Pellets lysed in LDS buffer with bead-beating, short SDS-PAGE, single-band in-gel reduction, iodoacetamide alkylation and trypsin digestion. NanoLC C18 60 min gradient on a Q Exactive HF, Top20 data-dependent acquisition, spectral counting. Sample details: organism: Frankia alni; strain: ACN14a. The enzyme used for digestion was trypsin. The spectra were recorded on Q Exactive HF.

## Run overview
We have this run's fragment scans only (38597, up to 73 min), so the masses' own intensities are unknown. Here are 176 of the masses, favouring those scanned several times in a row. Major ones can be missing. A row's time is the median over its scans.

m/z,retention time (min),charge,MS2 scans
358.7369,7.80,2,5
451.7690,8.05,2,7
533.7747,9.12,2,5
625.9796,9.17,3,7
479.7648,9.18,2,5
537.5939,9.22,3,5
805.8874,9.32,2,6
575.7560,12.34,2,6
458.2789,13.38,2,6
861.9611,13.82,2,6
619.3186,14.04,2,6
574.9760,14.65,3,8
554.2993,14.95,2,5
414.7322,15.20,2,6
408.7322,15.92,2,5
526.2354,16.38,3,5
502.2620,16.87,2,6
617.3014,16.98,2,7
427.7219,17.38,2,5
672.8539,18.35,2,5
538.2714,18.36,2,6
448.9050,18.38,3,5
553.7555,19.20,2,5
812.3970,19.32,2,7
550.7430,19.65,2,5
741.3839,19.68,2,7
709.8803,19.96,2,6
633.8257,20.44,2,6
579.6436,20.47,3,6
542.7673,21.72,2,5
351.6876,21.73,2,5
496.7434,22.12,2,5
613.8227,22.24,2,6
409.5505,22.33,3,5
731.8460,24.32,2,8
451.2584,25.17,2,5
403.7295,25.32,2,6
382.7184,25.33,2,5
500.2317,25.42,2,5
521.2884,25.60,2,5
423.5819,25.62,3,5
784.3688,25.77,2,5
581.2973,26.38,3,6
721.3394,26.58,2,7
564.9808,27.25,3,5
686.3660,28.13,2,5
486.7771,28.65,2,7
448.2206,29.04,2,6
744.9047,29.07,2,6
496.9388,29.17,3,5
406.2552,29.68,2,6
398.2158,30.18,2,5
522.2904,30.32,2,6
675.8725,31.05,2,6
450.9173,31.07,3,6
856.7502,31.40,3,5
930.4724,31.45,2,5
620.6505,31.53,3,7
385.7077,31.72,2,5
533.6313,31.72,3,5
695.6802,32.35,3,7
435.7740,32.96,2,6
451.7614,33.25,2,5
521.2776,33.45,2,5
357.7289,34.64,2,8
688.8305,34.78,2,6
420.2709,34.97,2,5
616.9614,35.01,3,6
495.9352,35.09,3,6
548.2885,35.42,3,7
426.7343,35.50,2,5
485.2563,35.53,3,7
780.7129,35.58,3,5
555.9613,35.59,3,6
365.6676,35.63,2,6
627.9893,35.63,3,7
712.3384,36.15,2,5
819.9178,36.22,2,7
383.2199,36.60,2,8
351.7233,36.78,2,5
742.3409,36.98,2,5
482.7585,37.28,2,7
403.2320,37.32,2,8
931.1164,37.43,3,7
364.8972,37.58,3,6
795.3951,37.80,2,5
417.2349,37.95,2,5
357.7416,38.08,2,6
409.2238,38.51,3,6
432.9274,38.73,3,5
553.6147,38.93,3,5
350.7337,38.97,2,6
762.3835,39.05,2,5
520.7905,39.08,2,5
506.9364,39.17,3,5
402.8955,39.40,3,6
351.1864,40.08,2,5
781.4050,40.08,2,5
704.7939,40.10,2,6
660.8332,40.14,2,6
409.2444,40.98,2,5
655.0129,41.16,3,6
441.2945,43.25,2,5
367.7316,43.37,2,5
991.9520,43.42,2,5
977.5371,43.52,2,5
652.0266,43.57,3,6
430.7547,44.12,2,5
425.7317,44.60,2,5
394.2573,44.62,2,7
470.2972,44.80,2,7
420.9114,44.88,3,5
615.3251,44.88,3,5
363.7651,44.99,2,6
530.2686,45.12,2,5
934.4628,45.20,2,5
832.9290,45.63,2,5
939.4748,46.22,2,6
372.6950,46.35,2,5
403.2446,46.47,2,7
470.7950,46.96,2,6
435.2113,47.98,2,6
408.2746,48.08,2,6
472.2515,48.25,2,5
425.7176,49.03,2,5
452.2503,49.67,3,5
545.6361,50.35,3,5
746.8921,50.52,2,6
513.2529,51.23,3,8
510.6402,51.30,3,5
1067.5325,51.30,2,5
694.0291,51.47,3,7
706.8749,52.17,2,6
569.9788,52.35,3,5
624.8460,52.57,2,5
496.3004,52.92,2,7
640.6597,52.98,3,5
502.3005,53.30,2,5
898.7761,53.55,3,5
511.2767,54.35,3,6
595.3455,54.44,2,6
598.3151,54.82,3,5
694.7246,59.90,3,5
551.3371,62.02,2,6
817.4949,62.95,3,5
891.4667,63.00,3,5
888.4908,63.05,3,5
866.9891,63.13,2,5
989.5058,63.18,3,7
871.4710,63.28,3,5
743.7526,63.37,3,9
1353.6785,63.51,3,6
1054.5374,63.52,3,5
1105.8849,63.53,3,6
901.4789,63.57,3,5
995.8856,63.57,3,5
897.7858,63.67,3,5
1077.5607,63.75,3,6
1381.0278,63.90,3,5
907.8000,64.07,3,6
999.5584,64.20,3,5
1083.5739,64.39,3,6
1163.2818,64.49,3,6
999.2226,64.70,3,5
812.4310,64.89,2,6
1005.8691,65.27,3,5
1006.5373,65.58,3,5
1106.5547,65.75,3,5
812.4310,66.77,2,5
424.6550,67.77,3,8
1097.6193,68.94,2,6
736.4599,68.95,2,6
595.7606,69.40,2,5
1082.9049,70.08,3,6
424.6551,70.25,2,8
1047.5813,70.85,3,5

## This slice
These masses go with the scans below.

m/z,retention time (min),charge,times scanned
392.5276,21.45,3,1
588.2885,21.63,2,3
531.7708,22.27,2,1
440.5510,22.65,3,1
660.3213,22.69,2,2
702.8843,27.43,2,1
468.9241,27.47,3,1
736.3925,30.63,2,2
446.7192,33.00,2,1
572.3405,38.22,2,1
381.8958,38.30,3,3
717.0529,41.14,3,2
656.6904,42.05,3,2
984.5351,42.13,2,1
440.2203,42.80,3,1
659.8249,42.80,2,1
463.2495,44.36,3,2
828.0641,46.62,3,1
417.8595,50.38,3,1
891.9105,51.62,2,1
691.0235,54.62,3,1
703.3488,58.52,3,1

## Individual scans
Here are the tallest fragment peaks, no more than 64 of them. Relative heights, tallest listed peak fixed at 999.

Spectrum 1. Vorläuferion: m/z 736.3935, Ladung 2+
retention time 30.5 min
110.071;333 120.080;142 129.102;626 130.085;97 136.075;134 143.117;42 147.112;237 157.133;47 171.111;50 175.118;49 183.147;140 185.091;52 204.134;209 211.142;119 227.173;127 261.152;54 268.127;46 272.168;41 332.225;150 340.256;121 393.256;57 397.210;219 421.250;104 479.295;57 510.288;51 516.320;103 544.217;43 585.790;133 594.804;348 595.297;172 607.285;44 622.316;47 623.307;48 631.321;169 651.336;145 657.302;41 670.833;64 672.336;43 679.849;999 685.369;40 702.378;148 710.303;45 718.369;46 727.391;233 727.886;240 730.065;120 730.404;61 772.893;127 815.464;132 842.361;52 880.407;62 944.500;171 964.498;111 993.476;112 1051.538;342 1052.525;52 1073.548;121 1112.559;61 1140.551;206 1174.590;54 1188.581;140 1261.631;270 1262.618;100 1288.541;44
Matched peaks: y1 +K 147.112 | y2 +N 261.152 | y4 +RV 516.320 | y6 +AD 702.378 | y7 +I 815.464 | y8 +E 944.500 | y9 +E 1073.548 | y10 +T 1174.590 | y11 +S 1261.631 | y11(2+) 631.321 | y12(2+) +P 679.849 | b2 +IP 211.142 | b6 657.302 | b10 1112.559 | y1-H2O 129.102 | y1-NH3 130.085 | y6-NH3 685.369 | y11-H2O(2+) 622.316 | y12-H2O(2+) 670.833 | a2 183.147 | precursor-H2O(2+) 727.391 | precursor-NH3(2+) 727.886 | int. PS 185.091 | int. PSTEE 544.217
Best match: IPSTEEIADRVNK
How sure: high

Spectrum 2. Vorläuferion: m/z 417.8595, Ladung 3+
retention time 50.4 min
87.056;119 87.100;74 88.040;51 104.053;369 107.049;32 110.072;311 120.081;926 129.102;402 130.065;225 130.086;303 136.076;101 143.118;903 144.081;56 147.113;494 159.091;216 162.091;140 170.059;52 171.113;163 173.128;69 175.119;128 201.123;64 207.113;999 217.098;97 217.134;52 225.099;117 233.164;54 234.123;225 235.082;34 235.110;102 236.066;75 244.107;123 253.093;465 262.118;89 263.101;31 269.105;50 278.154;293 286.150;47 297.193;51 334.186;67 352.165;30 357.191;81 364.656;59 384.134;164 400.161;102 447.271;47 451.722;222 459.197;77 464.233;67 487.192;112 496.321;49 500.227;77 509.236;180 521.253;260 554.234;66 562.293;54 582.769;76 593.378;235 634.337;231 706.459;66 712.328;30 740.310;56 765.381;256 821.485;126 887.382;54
Matched peaks: y1 +K 147.113 | y2 +M 278.154 | y3 +W 464.233 | y4 +G 521.253 | y5 +L 634.337 | y6 +M 765.381 | y7(2+) +H 451.722 | y8(2+) +D 509.236 | y9(2+) +F 582.769 | b2 +SF 235.110 | b4 +DH 487.192 | y1-H2O 129.102 | y1-NH3 130.086 | y8-H2O(2+) 500.227 | b2-H2O 217.098 | a2 207.113 | a4 459.197 | int. LG-CO 143.118 | int. LG 171.113 | int. DH-CO 225.099 | int. GW 244.107 | int. DH 253.093 | int. FD 263.101 | int. HM 269.105 | int. LGW 357.191 | int. DHM 384.134 | int. FDH 400.161 | imm(D) 88.040 | imm(M) 104.053 | imm(H) 110.072 | imm(F) 120.081 | imm(W) 159.091
Best match: SFDHMLGWMK
How sure: very high

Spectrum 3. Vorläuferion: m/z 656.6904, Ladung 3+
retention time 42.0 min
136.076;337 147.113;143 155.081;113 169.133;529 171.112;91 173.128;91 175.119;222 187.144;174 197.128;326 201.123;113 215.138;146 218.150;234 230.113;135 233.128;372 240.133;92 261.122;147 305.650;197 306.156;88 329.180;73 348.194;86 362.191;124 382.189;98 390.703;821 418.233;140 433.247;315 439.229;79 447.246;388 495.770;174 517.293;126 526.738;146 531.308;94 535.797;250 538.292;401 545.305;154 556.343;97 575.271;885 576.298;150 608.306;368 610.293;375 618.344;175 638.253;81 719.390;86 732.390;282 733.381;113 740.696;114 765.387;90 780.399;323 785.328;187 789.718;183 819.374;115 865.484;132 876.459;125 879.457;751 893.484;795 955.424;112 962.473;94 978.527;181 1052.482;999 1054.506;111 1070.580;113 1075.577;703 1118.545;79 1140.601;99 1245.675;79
Matched peaks: y1 +K 147.113 | y2 +A 218.150 | y4 +AE 418.233 | y5 +V 517.293 | y6 +T 618.344 | y7 +N 732.390 | y8 +F 879.457 | y9 +V 978.527 | y10 +P 1075.577 | y10(2+) 538.292 | y12 +GL 1245.675 | b6 610.293 | b6(2+) 305.650 | b7(2+) +L 362.191 | b8 +G 780.399 | b8(2+) 390.703 | b9 +L 893.484 | b9(2+) 447.246 | b10(2+) +P 495.770 | b11(2+) +V 545.305 | y2-NH3 201.123 | y3-H2O 329.180 | b8-NH3(2+) 382.189 | b9-NH3 876.459 | a9 865.484 | int. PV-CO 169.133 | int. LG 171.112 | int. PV 197.128
Best match: KGGTEHLGLPVFNTVAEAK
How sure: very high

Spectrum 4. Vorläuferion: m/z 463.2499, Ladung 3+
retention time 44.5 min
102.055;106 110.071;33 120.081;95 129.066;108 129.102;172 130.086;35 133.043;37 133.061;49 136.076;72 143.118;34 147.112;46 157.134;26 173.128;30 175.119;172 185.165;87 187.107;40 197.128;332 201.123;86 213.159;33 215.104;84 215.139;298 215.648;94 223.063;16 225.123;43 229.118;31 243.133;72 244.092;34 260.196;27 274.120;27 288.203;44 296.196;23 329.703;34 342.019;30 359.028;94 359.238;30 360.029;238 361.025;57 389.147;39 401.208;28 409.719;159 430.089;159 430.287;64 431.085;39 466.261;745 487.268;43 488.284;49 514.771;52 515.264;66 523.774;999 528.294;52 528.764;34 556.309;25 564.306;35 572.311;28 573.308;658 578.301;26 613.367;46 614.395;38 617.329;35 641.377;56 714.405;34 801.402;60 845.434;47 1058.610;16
Matched peaks: y1 +R 175.119 | y3 +RV 430.287 | y3(2+) 215.648 | y5(2+) +LD 329.703 | y6(2+) +C(+57.02) 409.719 | y7(2+) +L 466.261 | y8(2+) +D 523.774 | y9(2+) +V 573.308 | b2 +EI 243.133 | y4-NH3 528.294 | y5-NH3 641.377 | y6-NH3 801.402 | y6-NH3(2+) 401.208 | y8-H2O(2+) 514.771 | y8-NH3(2+) 515.264 | y9-H2O(2+) 564.306 | b2-H2O 225.123 | a1 102.055 | a2 215.139 | int. IV-CO 185.165 | int. VD-CO 187.107 | int. DL-CO 201.123 | int. IV 213.159 | int. VD 215.104 | int. DL 229.118 | int. LC(+57.02) 274.120 | int. DLC(+57.02) 389.147 | imm(C(cam)) 133.043
Best match: EIVDLC(+57.02)LDRVR
How sure: very high

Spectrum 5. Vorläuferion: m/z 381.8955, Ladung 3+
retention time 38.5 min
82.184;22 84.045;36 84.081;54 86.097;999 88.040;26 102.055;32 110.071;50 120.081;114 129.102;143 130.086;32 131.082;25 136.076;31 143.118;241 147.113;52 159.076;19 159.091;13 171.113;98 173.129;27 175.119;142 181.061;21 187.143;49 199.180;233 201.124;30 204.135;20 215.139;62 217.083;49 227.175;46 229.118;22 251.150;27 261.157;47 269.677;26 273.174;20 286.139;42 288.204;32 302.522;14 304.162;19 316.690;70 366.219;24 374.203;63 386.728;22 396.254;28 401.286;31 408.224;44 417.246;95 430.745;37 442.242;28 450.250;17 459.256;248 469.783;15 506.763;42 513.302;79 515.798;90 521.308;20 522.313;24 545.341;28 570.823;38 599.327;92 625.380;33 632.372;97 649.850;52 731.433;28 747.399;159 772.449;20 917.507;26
Matched peaks: y1 +R 175.119 | y2 +E 304.162 | y3 +I 417.246 | y4 +K 545.341 | y4(2+) 273.174 | y5 +S 632.372 | y5(2+) 316.690 | y6 +D 747.399 | y6(2+) 374.203 | y7(2+) +L 430.745 | y8 +G 917.507 | y8(2+) 459.256 | y9(2+) +L 515.798 | b2 +IL 227.175 | y8-H2O(2+) 450.250 | a2 199.180 | int. LG-CO 143.118 | int. LG 171.113 | int. LD-CO 201.124 | int. LD 229.118 | int. GLD 286.139 | imm(E-H2O) 84.045 | imm(K-NH3) 84.081 | imm(L/I) 86.097 | imm(D) 88.040 | imm(E) 102.055
Best match: ILGLDSKIER
How sure: very high

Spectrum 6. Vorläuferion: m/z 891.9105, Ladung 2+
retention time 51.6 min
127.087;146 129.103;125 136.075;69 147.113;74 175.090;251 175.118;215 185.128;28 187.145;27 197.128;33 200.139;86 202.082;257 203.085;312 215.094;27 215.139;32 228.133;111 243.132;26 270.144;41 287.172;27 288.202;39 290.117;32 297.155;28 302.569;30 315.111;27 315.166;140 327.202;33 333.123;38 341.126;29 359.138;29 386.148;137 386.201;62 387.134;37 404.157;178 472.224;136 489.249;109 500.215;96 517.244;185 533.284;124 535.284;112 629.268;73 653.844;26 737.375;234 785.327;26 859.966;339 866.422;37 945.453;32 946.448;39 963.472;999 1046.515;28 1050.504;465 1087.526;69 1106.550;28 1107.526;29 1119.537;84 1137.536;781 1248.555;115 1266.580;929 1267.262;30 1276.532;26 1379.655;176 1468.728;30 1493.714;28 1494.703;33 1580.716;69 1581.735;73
Matched peaks: y1 +R 175.118 | y2 +L 288.202 | y4 +NM 533.284 | y6 +GF 737.375 | y7 +E 866.422 | y8 +P 963.472 | y9 +S 1050.504 | y10 +S 1137.536 | y11 +E 1266.580 | y12 +I 1379.655 | y13 +N 1493.714 | y14 +S 1580.716 | b2 +AM 203.085 | b3 +S 290.117 | b4 +N 404.157 | b5 +I 517.244 | y8-H2O 945.453 | y8-NH3 946.448 | y10-H2O 1119.537 | y11-H2O 1248.555 | b4-H2O 386.148 | b4-NH3 387.134 | b5-NH3 500.215 | b6-NH3 629.268 | a2 175.090 | a5 489.249 | int. NI-CO 200.139 | int. SN 202.082 | int. IE-CO 215.139 | int. NI 228.133 | int. IE 243.132 | int. SNI-H2O 297.155 | int. MSN-H2O 315.111 | int. SNI 315.166 | int. MSN 333.123
Best match: AMSNIESSPEGFNMLR
How sure: very high

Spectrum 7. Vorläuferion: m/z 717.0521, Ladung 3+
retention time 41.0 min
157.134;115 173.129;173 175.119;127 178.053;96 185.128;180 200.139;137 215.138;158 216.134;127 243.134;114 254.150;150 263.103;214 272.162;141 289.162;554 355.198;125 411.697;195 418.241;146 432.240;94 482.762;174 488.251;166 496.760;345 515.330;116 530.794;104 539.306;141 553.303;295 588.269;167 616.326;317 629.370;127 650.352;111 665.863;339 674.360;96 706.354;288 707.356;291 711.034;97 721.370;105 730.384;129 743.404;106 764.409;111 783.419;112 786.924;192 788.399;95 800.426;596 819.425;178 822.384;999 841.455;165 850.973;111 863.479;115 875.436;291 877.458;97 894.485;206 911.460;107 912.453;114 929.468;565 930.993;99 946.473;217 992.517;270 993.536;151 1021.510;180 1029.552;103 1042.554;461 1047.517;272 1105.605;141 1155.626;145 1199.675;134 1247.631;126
Matched peaks: y1 +R 175.119 | y2 +N 289.162 | y5 +SPD 588.269 | y7 +PH 822.384 | y7(2+) 411.697 | y9 +AK 1021.510 | y12(2+) +PVI 665.863 | y13(2+) +E 730.384 | y14(2+) +L 786.924 | y15(2+) +K 850.973 | y16(2+) +S 894.485 | b2 +FD 263.103 | b7 819.425 | b11 1199.675 | b17(2+) 930.993 | y13-H2O(2+) 721.370 | y18-H2O(2+) 992.517 | precursor-H2O(3+) 711.034
Best match: FDVSKLEPVIAKPHSPDNR
How sure: very high

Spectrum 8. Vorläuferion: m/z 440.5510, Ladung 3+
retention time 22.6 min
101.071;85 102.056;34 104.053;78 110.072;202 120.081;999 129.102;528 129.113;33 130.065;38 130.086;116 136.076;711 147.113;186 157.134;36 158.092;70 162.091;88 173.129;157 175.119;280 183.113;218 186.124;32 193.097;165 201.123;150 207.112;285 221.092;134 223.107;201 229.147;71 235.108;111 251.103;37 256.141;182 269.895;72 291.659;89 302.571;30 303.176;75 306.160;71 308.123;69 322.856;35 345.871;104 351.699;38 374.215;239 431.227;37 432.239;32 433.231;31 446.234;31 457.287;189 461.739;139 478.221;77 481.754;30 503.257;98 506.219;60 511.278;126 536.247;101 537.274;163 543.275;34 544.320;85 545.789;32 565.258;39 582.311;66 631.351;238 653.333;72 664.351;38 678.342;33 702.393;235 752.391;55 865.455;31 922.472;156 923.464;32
Matched peaks: y1 +R 175.119 | y4 +PGK 457.287 | y4(2+) 229.147 | y5 +S 544.320 | y6 +S 631.351 | y7 +A 702.393 | y7(2+) 351.699 | y8 +Y 865.455 | y8(2+) 433.231 | y9 +G 922.472 | y9(2+) 461.739 | y10(2+) +Y 543.275 | b2 +FS 235.108 | y1-NH3 158.092 | a2 207.112 | int. GK 186.124 | int. YG-CO 193.097 | int. YG 221.092 | int. SY-CO 223.107 | int. SY 251.103 | int. SYG 308.123 | imm(F) 120.081 | imm(R) 129.113 | imm(Y) 136.076
Best match: FSYGYASSPGKR
How sure: very high

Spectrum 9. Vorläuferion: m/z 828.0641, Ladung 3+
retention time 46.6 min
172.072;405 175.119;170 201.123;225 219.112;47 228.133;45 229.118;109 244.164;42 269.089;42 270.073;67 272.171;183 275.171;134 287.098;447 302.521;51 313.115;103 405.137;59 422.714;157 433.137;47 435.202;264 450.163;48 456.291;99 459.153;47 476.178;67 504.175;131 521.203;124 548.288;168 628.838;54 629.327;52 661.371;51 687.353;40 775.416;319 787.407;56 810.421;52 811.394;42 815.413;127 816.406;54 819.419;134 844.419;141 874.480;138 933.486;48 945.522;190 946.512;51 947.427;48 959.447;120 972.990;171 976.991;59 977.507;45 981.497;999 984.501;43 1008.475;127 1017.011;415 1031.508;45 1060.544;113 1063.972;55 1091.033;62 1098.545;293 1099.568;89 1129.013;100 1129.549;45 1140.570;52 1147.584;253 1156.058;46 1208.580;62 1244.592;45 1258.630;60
Matched peaks: y3 +GAK 275.171 | y4 +C(+57.02) 435.202 | y5 +I 548.288 | y6 +L 661.371 | y7 +N 775.416 | y8 +V 874.480 | y9 +A 945.522 | y10 +D 1060.544 | y19(2+) 1017.011 | y20(2+) +Y 1098.545 | y21(2+) +D 1156.058 | b2 +NG 172.072 | b3 +D 287.098 | b4 +Y 450.163 | y2-NH3 201.123 | b3-H2O 269.089 | b3-NH3 270.073 | b4-NH3 433.137 | b18-NH3(2+) 959.447 | int. NL 228.133 | int. PSRFQA 687.353
Best match: NGDYSPSRFQAQADAVNLIC(+57.02)GAK
How sure: very high

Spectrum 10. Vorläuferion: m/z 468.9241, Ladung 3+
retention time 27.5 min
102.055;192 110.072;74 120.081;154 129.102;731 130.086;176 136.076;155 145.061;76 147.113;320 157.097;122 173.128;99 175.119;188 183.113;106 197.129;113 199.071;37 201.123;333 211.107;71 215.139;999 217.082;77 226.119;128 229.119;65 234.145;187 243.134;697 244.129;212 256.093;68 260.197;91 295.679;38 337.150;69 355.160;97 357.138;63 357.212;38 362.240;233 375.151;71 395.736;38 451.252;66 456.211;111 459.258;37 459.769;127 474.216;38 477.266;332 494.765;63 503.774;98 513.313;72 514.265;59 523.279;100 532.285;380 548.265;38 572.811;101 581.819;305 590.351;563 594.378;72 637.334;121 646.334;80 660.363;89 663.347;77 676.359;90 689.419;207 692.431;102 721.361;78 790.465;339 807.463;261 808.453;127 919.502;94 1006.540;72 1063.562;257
Matched peaks: y1 +K 147.113 | y2 +S 234.145 | y3 +K 362.240 | y4 +D 477.266 | y5 +I 590.351 | y5(2+) 295.679 | y6 +V 689.419 | y7 +T 790.465 | y7(2+) 395.736 | y8 +E 919.502 | y9 +S 1006.540 | y9(2+) 503.774 | y10 +G 1063.562 | y10(2+) 532.285 | y11(2+) +V 581.819 | y12(2+) +E 646.334 | b2 +LE 243.134 | y1-H2O 129.102 | y1-NH3 130.086 | y4-H2O 459.258 | y8-H2O(2+) 451.252 | y9-H2O(2+) 494.765 | y10-H2O(2+) 523.279 | y11-H2O(2+) 572.811 | y12-H2O(2+) 637.334 | a2 215.139 | int. GS 145.061 | int. VG 157.097 | int. TV-CO 173.128 | int. TV-H2O 183.113 | int. SE-H2O 199.071 | int. TV 201.123 | int. EV-H2O 211.107 | int. SE 217.082 | int. EV 229.119 | int. DK 244.129 | int. IDK 357.212 | int. GSET 375.151 | imm(E) 102.055
Best match: LEVGSETVIDKSK
How sure: very high

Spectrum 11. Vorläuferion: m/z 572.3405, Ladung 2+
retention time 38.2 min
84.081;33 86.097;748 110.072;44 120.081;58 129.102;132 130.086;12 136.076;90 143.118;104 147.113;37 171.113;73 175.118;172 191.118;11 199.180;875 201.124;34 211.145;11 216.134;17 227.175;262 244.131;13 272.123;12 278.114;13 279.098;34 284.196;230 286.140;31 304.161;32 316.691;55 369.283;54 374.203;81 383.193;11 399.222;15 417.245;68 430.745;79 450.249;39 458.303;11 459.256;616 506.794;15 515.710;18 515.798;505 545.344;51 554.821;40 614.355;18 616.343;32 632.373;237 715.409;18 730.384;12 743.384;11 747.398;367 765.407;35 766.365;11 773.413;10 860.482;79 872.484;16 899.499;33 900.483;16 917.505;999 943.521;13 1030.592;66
Same neutral mass as scan 5, at another charge and at about the same time. Recurring here: that scan's y5, y5(2+), y6, y6(2+), y7(2+), y8, y8(2+) and y9(2+).
Matched peaks: y1 +R 175.118 | y2 +E 304.161 | y3 +I 417.245 | y4 +K 545.344 | y5 +S 632.373 | y5(2+) 316.691 | y6 +D 747.398 | y6(2+) 374.203 | y7 +L 860.482 | y7(2+) 430.745 | y8 +G 917.505 | y8(2+) 459.256 | y9 +L 1030.592 | y9(2+) 515.798 | b2 +IL 227.175 | b3 +G 284.196 | y8-H2O 899.499 | y8-NH3 900.483 | y8-H2O(2+) 450.249 | y9-H2O(2+) 506.794 | a2 199.180 | int. LG-CO 143.118 | int. LG 171.113 | int. SK 216.134 | int. GLD 286.140 | int. LGLD 399.222 | imm(K-NH3) 84.081 | imm(L/I) 86.097
Best match: ILGLDSKIER
How sure: very high

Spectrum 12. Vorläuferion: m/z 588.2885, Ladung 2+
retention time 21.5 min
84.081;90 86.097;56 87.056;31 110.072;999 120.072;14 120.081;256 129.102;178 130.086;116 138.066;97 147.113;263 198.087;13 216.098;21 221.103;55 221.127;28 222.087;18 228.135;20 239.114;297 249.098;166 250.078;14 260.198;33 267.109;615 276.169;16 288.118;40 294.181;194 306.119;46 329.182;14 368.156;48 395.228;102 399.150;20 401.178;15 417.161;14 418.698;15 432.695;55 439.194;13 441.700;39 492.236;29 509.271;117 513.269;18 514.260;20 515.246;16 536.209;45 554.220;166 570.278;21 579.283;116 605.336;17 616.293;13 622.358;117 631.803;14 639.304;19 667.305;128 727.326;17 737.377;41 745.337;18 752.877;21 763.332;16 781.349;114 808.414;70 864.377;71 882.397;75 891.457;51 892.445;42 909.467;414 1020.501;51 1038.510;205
Matched peaks: y1 +K 147.113 | y2 +F 294.181 | y3 +T 395.228 | y4 +N 509.271 | y5 +I 622.358 | y6 +D 737.377 | y7 +A 808.414 | y8 +T 909.467 | y9 +E 1038.510 | b2 +HE 267.109 | b3 +T 368.156 | b4 +A 439.194 | b5 +D 554.220 | b6 +I 667.305 | b7 +N 781.349 | b8 +T 882.397 | b8(2+) 441.700 | y1-H2O 129.102 | y1-NH3 130.086 | y2-H2O 276.169 | y8-H2O 891.457 | y8-NH3 892.445 | y9-H2O 1020.501 | b2-H2O 249.098 | b5-H2O 536.209 | b7-H2O 763.332 | b8-H2O 864.377 | b8-H2O(2+) 432.695 | a2 239.114 | precursor-H2O(2+) 579.283 | int. NT-H2O 198.087 | int. NT 216.098 | int. IN 228.135 | int. TAD 288.118 | int. INT 329.182 | int. ETAD 417.161 | imm(K-NH3) 84.081 | imm(L/I) 86.097 | imm(N) 87.056 | imm(H) 110.072 | imm(F) 120.081
Best match: HETADINTFK
How sure: very high

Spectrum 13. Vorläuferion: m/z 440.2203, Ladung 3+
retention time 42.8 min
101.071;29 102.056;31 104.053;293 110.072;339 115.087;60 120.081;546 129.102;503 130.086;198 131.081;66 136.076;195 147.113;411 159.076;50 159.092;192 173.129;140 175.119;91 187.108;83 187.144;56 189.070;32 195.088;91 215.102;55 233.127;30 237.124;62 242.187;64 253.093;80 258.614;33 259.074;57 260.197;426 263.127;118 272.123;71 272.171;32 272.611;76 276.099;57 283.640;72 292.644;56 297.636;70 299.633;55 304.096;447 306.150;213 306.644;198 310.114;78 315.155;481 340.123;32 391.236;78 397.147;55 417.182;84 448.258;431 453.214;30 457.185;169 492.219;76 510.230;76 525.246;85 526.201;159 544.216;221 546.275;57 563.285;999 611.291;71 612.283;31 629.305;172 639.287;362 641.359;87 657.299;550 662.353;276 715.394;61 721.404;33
Matched peaks: y1 +K 147.113 | y2 +L 260.197 | y3 +M 391.236 | y4 +G 448.258 | y5 +D 563.285 | y6 +V 662.353 | b4 457.185 | b5 +S 544.216 | b5(2+) 272.611 | b6 +L 657.299 | y1-H2O 129.102 | y1-NH3 130.086 | y2-H2O 242.187 | b5-H2O 526.201 | b6-H2O 639.287 | a6 629.305 | int. VD-CO 187.108 | int. GM 189.070 | int. GH 195.088 | int. VD 215.102 | int. HD 253.093 | int. VDG 272.123 | int. DGM 304.096 | int. GHD 310.114 | int. HDS 340.123 | int. GHDS 397.147 | int. DGML 417.182 | imm(M) 104.053 | imm(H) 110.072 | imm(F) 120.081
Best match: FGHDSLVDGMLK
How sure: very high

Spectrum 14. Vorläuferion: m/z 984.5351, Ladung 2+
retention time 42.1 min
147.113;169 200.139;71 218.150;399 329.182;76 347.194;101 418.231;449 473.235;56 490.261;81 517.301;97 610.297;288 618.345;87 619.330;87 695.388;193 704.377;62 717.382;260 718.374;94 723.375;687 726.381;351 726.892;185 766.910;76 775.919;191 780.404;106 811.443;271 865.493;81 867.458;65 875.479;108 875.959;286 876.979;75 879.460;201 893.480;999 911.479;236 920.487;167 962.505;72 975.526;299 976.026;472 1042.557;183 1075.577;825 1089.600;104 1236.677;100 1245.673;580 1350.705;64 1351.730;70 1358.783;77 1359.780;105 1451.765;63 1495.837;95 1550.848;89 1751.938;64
The same neutral mass as scan 3, at another charge and at about the same time. Recurring here: that scan's y1, y2, y4, y5, y6, y8, y10 and y12.
Matched peaks: y1 +K 147.113 | y2 +A 218.150 | y3 +E 347.194 | y4 +A 418.231 | y5 +V 517.301 | y6 +T 618.345 | y8 +FN 879.460 | y10 +PV 1075.577 | y12 +GL 1245.673 | y13 +L 1358.783 | y14 +H 1495.837 | y18(2+) 920.487 | b5 473.235 | b6 +H 610.297 | b7 +L 723.375 | b8 +G 780.404 | b9 +L 893.480 | b11 +PV 1089.600 | b12 +F 1236.677 | b13 +N 1350.705 | b14 +T 1451.765 | b14(2+) 726.381 | b15 +V 1550.848 | b15(2+) 775.919 | b16(2+) +A 811.443 | b17(2+) +E 875.959 | b18(2+) +A 911.479 | y2-H2O 200.139 | y3-H2O 329.182 | b9-H2O 875.479 | b14-H2O(2+) 717.382 | b15-H2O(2+) 766.910 | b17-NH3(2+) 867.458 | a7 695.388 | a9 865.493 | precursor-H2O(2+) 975.526 | precursor-NH3(2+) 976.026 | y13 13C 1359.780
Best match: KGGTEHLGLPVFNTVAEAK
How sure: very high

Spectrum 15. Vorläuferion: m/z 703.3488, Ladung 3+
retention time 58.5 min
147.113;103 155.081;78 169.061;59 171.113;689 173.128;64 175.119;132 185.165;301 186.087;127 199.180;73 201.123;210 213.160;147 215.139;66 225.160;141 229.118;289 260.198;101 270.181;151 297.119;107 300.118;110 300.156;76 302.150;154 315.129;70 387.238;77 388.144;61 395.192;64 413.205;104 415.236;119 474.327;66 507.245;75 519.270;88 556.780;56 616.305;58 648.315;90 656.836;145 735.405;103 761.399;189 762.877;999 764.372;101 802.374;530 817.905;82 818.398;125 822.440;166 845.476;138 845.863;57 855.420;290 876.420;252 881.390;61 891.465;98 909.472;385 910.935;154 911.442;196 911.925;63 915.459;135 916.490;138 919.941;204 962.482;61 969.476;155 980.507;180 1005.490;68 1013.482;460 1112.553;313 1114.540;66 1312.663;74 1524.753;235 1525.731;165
Matched peaks: y1 +R 175.119 | y4 +NMV 519.270 | y5 +E 648.315 | y6 +I 761.399 | y7 +D 876.420 | y8 +H 1013.482 | y8(2+) 507.245 | y9 +V 1112.553 | y9(2+) 556.780 | y13 1524.753 | y13(2+) 762.877 | y15(2+) +GQ 855.420 | y16(2+) +E 919.941 | y17(2+) +V 969.476 | b2 +VA 171.113 | b3 +V 270.181 | y14-H2O(2+) 817.905 | y14-NH3(2+) 818.398 | y16-H2O(2+) 910.935 | int. GQ 186.087 | int. VE-CO 201.123 | int. VE 229.118 | int. EGQ-H2O 297.119 | int. AVE 300.156 | int. EGQ 315.129 | int. PESV 413.205 | y16-H2O(2+) 13C 911.442
Best match: VAVEGQPESVVHDIENMVR
How sure: high

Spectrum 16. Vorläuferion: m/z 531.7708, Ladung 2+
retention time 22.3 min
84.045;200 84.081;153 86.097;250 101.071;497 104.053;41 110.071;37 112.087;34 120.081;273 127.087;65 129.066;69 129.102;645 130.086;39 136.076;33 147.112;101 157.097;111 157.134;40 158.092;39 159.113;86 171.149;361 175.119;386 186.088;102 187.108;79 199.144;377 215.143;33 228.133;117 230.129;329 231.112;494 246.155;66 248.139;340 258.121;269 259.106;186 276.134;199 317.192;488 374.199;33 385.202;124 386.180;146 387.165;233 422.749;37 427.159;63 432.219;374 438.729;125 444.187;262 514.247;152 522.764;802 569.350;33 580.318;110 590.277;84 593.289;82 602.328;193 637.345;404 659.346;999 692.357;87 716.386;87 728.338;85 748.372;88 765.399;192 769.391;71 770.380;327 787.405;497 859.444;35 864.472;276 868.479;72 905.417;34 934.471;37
Matched peaks: y1 +R 175.119 | y2 +A 246.155 | y3 +A 317.192 | y4 +D 432.219 | y6 +AV 602.328 | y7 +G 659.346 | y8 +Q 787.405 | y9 +F 934.471 | b2 +QF 276.134 | y1-NH3 158.092 | y8-H2O 769.391 | y8-NH3 770.380 | y8-H2O(2+) 385.202 | b2-H2O 258.121 | b2-NH3 259.106 | b3-H2O 386.180 | b3-NH3 387.165 | b4-NH3 444.187 | b7-H2O 728.338 | a1 101.071 | a2 248.139 | precursor-H2O(2+) 522.764 | int. GA 129.066 | int. QG 186.088 | int. GAV 228.133 | imm(Q-NH3) 84.045 | imm(R-NH3) 112.087 | imm(F) 120.081
Best match: QFQGAVDAAR
How sure: very high

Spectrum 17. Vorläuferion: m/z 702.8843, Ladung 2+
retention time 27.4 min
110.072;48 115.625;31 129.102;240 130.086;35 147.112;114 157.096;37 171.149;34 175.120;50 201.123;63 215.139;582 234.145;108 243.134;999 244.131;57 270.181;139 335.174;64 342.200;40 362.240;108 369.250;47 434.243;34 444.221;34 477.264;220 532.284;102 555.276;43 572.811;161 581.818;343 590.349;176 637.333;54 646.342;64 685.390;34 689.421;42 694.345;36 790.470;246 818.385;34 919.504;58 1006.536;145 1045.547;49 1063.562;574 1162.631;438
The same neutral mass as scan 10, in a different charge state and at about the same time. Shared peaks include that scan's y6, y7, y8, y9, y10, y10(2+), y11(2+) and y12(2+).
Matched peaks: y1 +K 147.112 | y2 +S 234.145 | y3 +K 362.240 | y4 +D 477.264 | y5 +I 590.349 | y6 +V 689.421 | y7 +T 790.470 | y8 +E 919.504 | y9 +S 1006.536 | y10 +G 1063.562 | y10(2+) 532.284 | y11 +V 1162.631 | y11(2+) 581.818 | y12(2+) +E 646.342 | b2 +LE 243.134 | b3 +V 342.200 | y1-H2O 129.102 | y1-NH3 130.086 | y10-H2O 1045.547 | y11-H2O(2+) 572.811 | y12-H2O(2+) 637.333 | a2 215.139 | int. VG 157.096 | int. TV 201.123
Best match: LEVGSETVIDKSK
How sure: very high

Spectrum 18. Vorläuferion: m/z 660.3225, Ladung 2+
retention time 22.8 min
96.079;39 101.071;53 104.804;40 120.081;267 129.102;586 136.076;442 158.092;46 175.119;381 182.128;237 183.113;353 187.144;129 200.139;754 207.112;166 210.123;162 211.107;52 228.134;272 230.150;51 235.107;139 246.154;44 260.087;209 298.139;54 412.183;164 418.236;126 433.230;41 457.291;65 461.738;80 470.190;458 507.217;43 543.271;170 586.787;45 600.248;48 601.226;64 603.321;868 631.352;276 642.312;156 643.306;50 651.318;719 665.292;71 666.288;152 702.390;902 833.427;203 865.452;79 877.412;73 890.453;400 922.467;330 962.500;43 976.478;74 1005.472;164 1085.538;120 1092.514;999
Same neutral mass as scan 8, at another charge and at about the same time. The peaks in common include that scan's y4, y6, y7, y8, y8(2+), y9, y9(2+) and y10(2+).
Matched peaks: y1 +R 175.119 | y4 +PGK 457.291 | y6 +SS 631.352 | y7 +A 702.390 | y8 +Y 865.452 | y8(2+) 433.230 | y9 +G 922.467 | y9(2+) 461.738 | y10 +Y 1085.538 | y10(2+) 543.271 | y11(2+) +S 586.787 | b2 +FS 235.107 | y1-NH3 158.092 | b5-H2O 600.248 | a2 207.112 | precursor-H2O(2+) 651.318 | imm(F) 120.081 | imm(Y) 136.076
Best match: FSYGYASSPGKR
How sure: very high

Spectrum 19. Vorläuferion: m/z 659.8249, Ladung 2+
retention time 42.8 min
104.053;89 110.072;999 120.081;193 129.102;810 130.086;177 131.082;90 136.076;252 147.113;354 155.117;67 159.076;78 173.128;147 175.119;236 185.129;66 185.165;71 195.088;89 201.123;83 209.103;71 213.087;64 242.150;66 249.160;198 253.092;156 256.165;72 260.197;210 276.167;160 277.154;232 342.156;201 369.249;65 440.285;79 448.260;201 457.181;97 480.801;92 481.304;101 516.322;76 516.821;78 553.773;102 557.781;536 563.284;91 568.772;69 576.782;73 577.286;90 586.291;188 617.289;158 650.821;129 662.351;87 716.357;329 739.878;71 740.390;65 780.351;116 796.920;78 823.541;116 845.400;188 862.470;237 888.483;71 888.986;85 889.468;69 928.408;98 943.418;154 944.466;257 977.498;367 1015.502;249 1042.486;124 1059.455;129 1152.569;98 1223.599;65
Same neutral mass as scan 13, at another charge and at about the same time. Recurring here: that scan's b4, y1, y2, y4, y5 and y6.
Matched peaks: y1 +K 147.113 | y2 +L 260.197 | y4 +GM 448.260 | y5 +D 563.284 | y6 +V 662.351 | y8 +SL 862.470 | y9 +D 977.498 | y10(2+) +H 557.781 | y11(2+) +G 586.291 | b3 +FGH 342.156 | b4 +D 457.181 | b9 928.408 | b10 +M 1059.455 | y1-H2O 129.102 | y1-NH3 130.086 | y11-H2O(2+) 577.286 | precursor-H2O(2+) 650.821 | int. SL-CO 173.128 | int. GH 195.088 | int. SL 201.123 | int. HD 253.092 | imm(M) 104.053 | imm(H) 110.072 | imm(F) 120.081
Best match: FGHDSLVDGMLK
How sure: very high

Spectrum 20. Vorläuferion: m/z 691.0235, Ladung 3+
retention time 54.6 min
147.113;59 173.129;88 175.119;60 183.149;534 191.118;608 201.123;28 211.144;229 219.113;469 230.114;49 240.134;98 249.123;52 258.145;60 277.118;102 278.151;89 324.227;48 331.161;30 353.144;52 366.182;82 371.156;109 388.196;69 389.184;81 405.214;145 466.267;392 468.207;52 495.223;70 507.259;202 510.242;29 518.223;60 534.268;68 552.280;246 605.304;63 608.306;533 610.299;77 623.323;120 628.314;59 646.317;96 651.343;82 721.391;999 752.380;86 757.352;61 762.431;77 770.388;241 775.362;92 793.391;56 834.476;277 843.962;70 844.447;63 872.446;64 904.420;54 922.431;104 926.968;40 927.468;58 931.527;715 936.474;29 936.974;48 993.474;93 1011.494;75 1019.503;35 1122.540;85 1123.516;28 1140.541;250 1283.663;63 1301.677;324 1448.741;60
Matched peaks: y1 +K 147.113 | y2 +M 278.151 | y4 +TQ 507.259 | y5 +T 608.306 | y6 +L 721.391 | y7 +L 834.476 | y8 +P 931.527 | y8(2+) 466.267 | y12 1301.677 | y12(2+) 651.343 | y13 +F 1448.741 | b2 +FA 219.113 | b3 +F 366.182 | b4 +E 495.223 | b5 +K 623.323 | b6 +F 770.388 | b9 +PGS 1011.494 | b10 +Q(+0.98) 1140.541 | y3-NH3 389.184 | y12-H2O 1283.663 | y15-H2O(2+) 844.447 | b5-H2O 605.304 | b6-H2O 752.380 | b9-H2O 993.474 | b10-NH3 1123.516 | a2 191.118 | int. PL-CO 183.149 | int. PL 211.144 | int. TQ 230.114 | int. EK-H2O 240.134 | int. FE-CO 249.123 | int. EK 258.145 | int. FE 277.118 | int. PLL 324.227 | int. TTQ 331.161 | int. PGSQ(+0.98) 371.156 | int. FEK 405.214 | int. PGSQ(+0.98)P 468.207 | int. FEKF 552.280
Best match: FAFEKFPGSQ(+0.98)PLLTTQMK
How sure: low
Alternatives: FAFEKFPGSQ(+0.98)PILTTQMK [low]

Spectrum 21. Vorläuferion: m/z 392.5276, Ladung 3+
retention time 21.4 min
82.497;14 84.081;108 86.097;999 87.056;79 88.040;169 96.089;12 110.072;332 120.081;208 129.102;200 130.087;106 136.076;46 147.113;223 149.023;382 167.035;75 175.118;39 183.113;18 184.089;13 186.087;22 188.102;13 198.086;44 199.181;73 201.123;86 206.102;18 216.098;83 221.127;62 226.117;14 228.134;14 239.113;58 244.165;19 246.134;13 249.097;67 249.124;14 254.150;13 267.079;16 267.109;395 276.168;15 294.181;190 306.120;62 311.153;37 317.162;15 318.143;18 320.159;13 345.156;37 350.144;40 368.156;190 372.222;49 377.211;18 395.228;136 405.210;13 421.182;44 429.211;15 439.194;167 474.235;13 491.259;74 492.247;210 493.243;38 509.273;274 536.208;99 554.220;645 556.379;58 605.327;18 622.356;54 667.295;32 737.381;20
Same neutral mass as scan 12, in a different charge state and at about the same time. The peaks in common include scan 12's b4, b5, y1, y2, y3, y4, y5 and y6.
Matched peaks: y1 +K 147.113 | y2 +F 294.181 | y3 +T 395.228 | y4 +N 509.273 | y5 +I 622.356 | y6 +D 737.381 | b2 +HE 267.109 | b3 +T 368.156 | b4 +A 439.194 | b5 +D 554.220 | y1-H2O 129.102 | y1-NH3 130.087 | y2-H2O 276.168 | y4-H2O 491.259 | y4-NH3 492.247 | y4-H2O(2+) 246.134 | y5-NH3 605.327 | b2-H2O 249.097 | b3-H2O 350.144 | b4-H2O 421.182 | b5-H2O 536.208 | a2 239.113 | int. NT-CO 188.102 | int. NT-H2O 198.086 | int. NT 216.098 | int. TF-CO 221.127 | int. IN 228.134 | int. TF 249.124 | imm(K-NH3) 84.081 | imm(L/I) 86.097 | imm(N) 87.056 | imm(D) 88.040 | imm(H) 110.072 | imm(F) 120.081
Best match: HETADINTFK
How sure: very high

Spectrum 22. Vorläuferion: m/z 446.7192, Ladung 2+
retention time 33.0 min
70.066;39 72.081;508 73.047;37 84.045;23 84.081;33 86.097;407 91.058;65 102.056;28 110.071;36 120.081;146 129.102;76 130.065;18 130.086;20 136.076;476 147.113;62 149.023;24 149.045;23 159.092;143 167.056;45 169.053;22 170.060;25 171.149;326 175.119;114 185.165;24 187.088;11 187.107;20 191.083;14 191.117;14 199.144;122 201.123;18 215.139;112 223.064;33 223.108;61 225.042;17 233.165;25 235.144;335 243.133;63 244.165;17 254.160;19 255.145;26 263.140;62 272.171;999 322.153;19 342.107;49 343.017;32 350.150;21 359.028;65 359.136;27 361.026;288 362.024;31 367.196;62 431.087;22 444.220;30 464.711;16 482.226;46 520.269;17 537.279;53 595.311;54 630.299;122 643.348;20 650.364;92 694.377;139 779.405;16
Matched peaks: y1 +R 175.119 | y2 +P 272.171 | y4 +GD 444.220 | y5 +W 630.299 | b2 +VY 263.140 | y2-H2O 254.160 | y2-NH3 255.145 | a2 235.144 | int. YW-CO 322.153 | int. YW 350.150 | int. WGD 359.136 | imm(P) 70.066 | imm(V) 72.081 | imm(Y) 136.076 | imm(W) 159.092
Best match: VYWGDPR
How sure: moderate

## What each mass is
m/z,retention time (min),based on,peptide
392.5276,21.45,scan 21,HETADINTFK
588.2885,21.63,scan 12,HETADINTFK
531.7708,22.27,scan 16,QFQGAVDAAR
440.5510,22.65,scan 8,FSYGYASSPGKR
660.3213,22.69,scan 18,FSYGYASSPGKR
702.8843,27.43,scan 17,LEVGSETVIDKSK
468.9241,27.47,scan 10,LEVGSETVIDKSK
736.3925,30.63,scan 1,IPSTEEIADRVNK
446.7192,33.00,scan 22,VYWGDPR (uncertain)
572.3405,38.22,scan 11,ILGLDSKIER
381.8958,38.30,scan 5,ILGLDSKIER
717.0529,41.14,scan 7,FDVSKLEPVIAKPHSPDNR
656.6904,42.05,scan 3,KGGTEHLGLPVFNTVAEAK
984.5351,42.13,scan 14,KGGTEHLGLPVFNTVAEAK
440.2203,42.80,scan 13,FGHDSLVDGMLK
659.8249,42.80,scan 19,FGHDSLVDGMLK
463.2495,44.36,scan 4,EIVDLC(+57.02)LDRVR
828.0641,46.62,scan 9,NGDYSPSRFQAQADAVNLIC(+57.02)GAK
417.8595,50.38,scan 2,SFDHMLGWMK
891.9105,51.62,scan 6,AMSNIESSPEGFNMLR
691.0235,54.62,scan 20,FAFEKFPGSQ(+0.98)PLLTTQMK (I or L uncertain)
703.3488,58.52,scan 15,VAVEGQPESVVHDIENMVR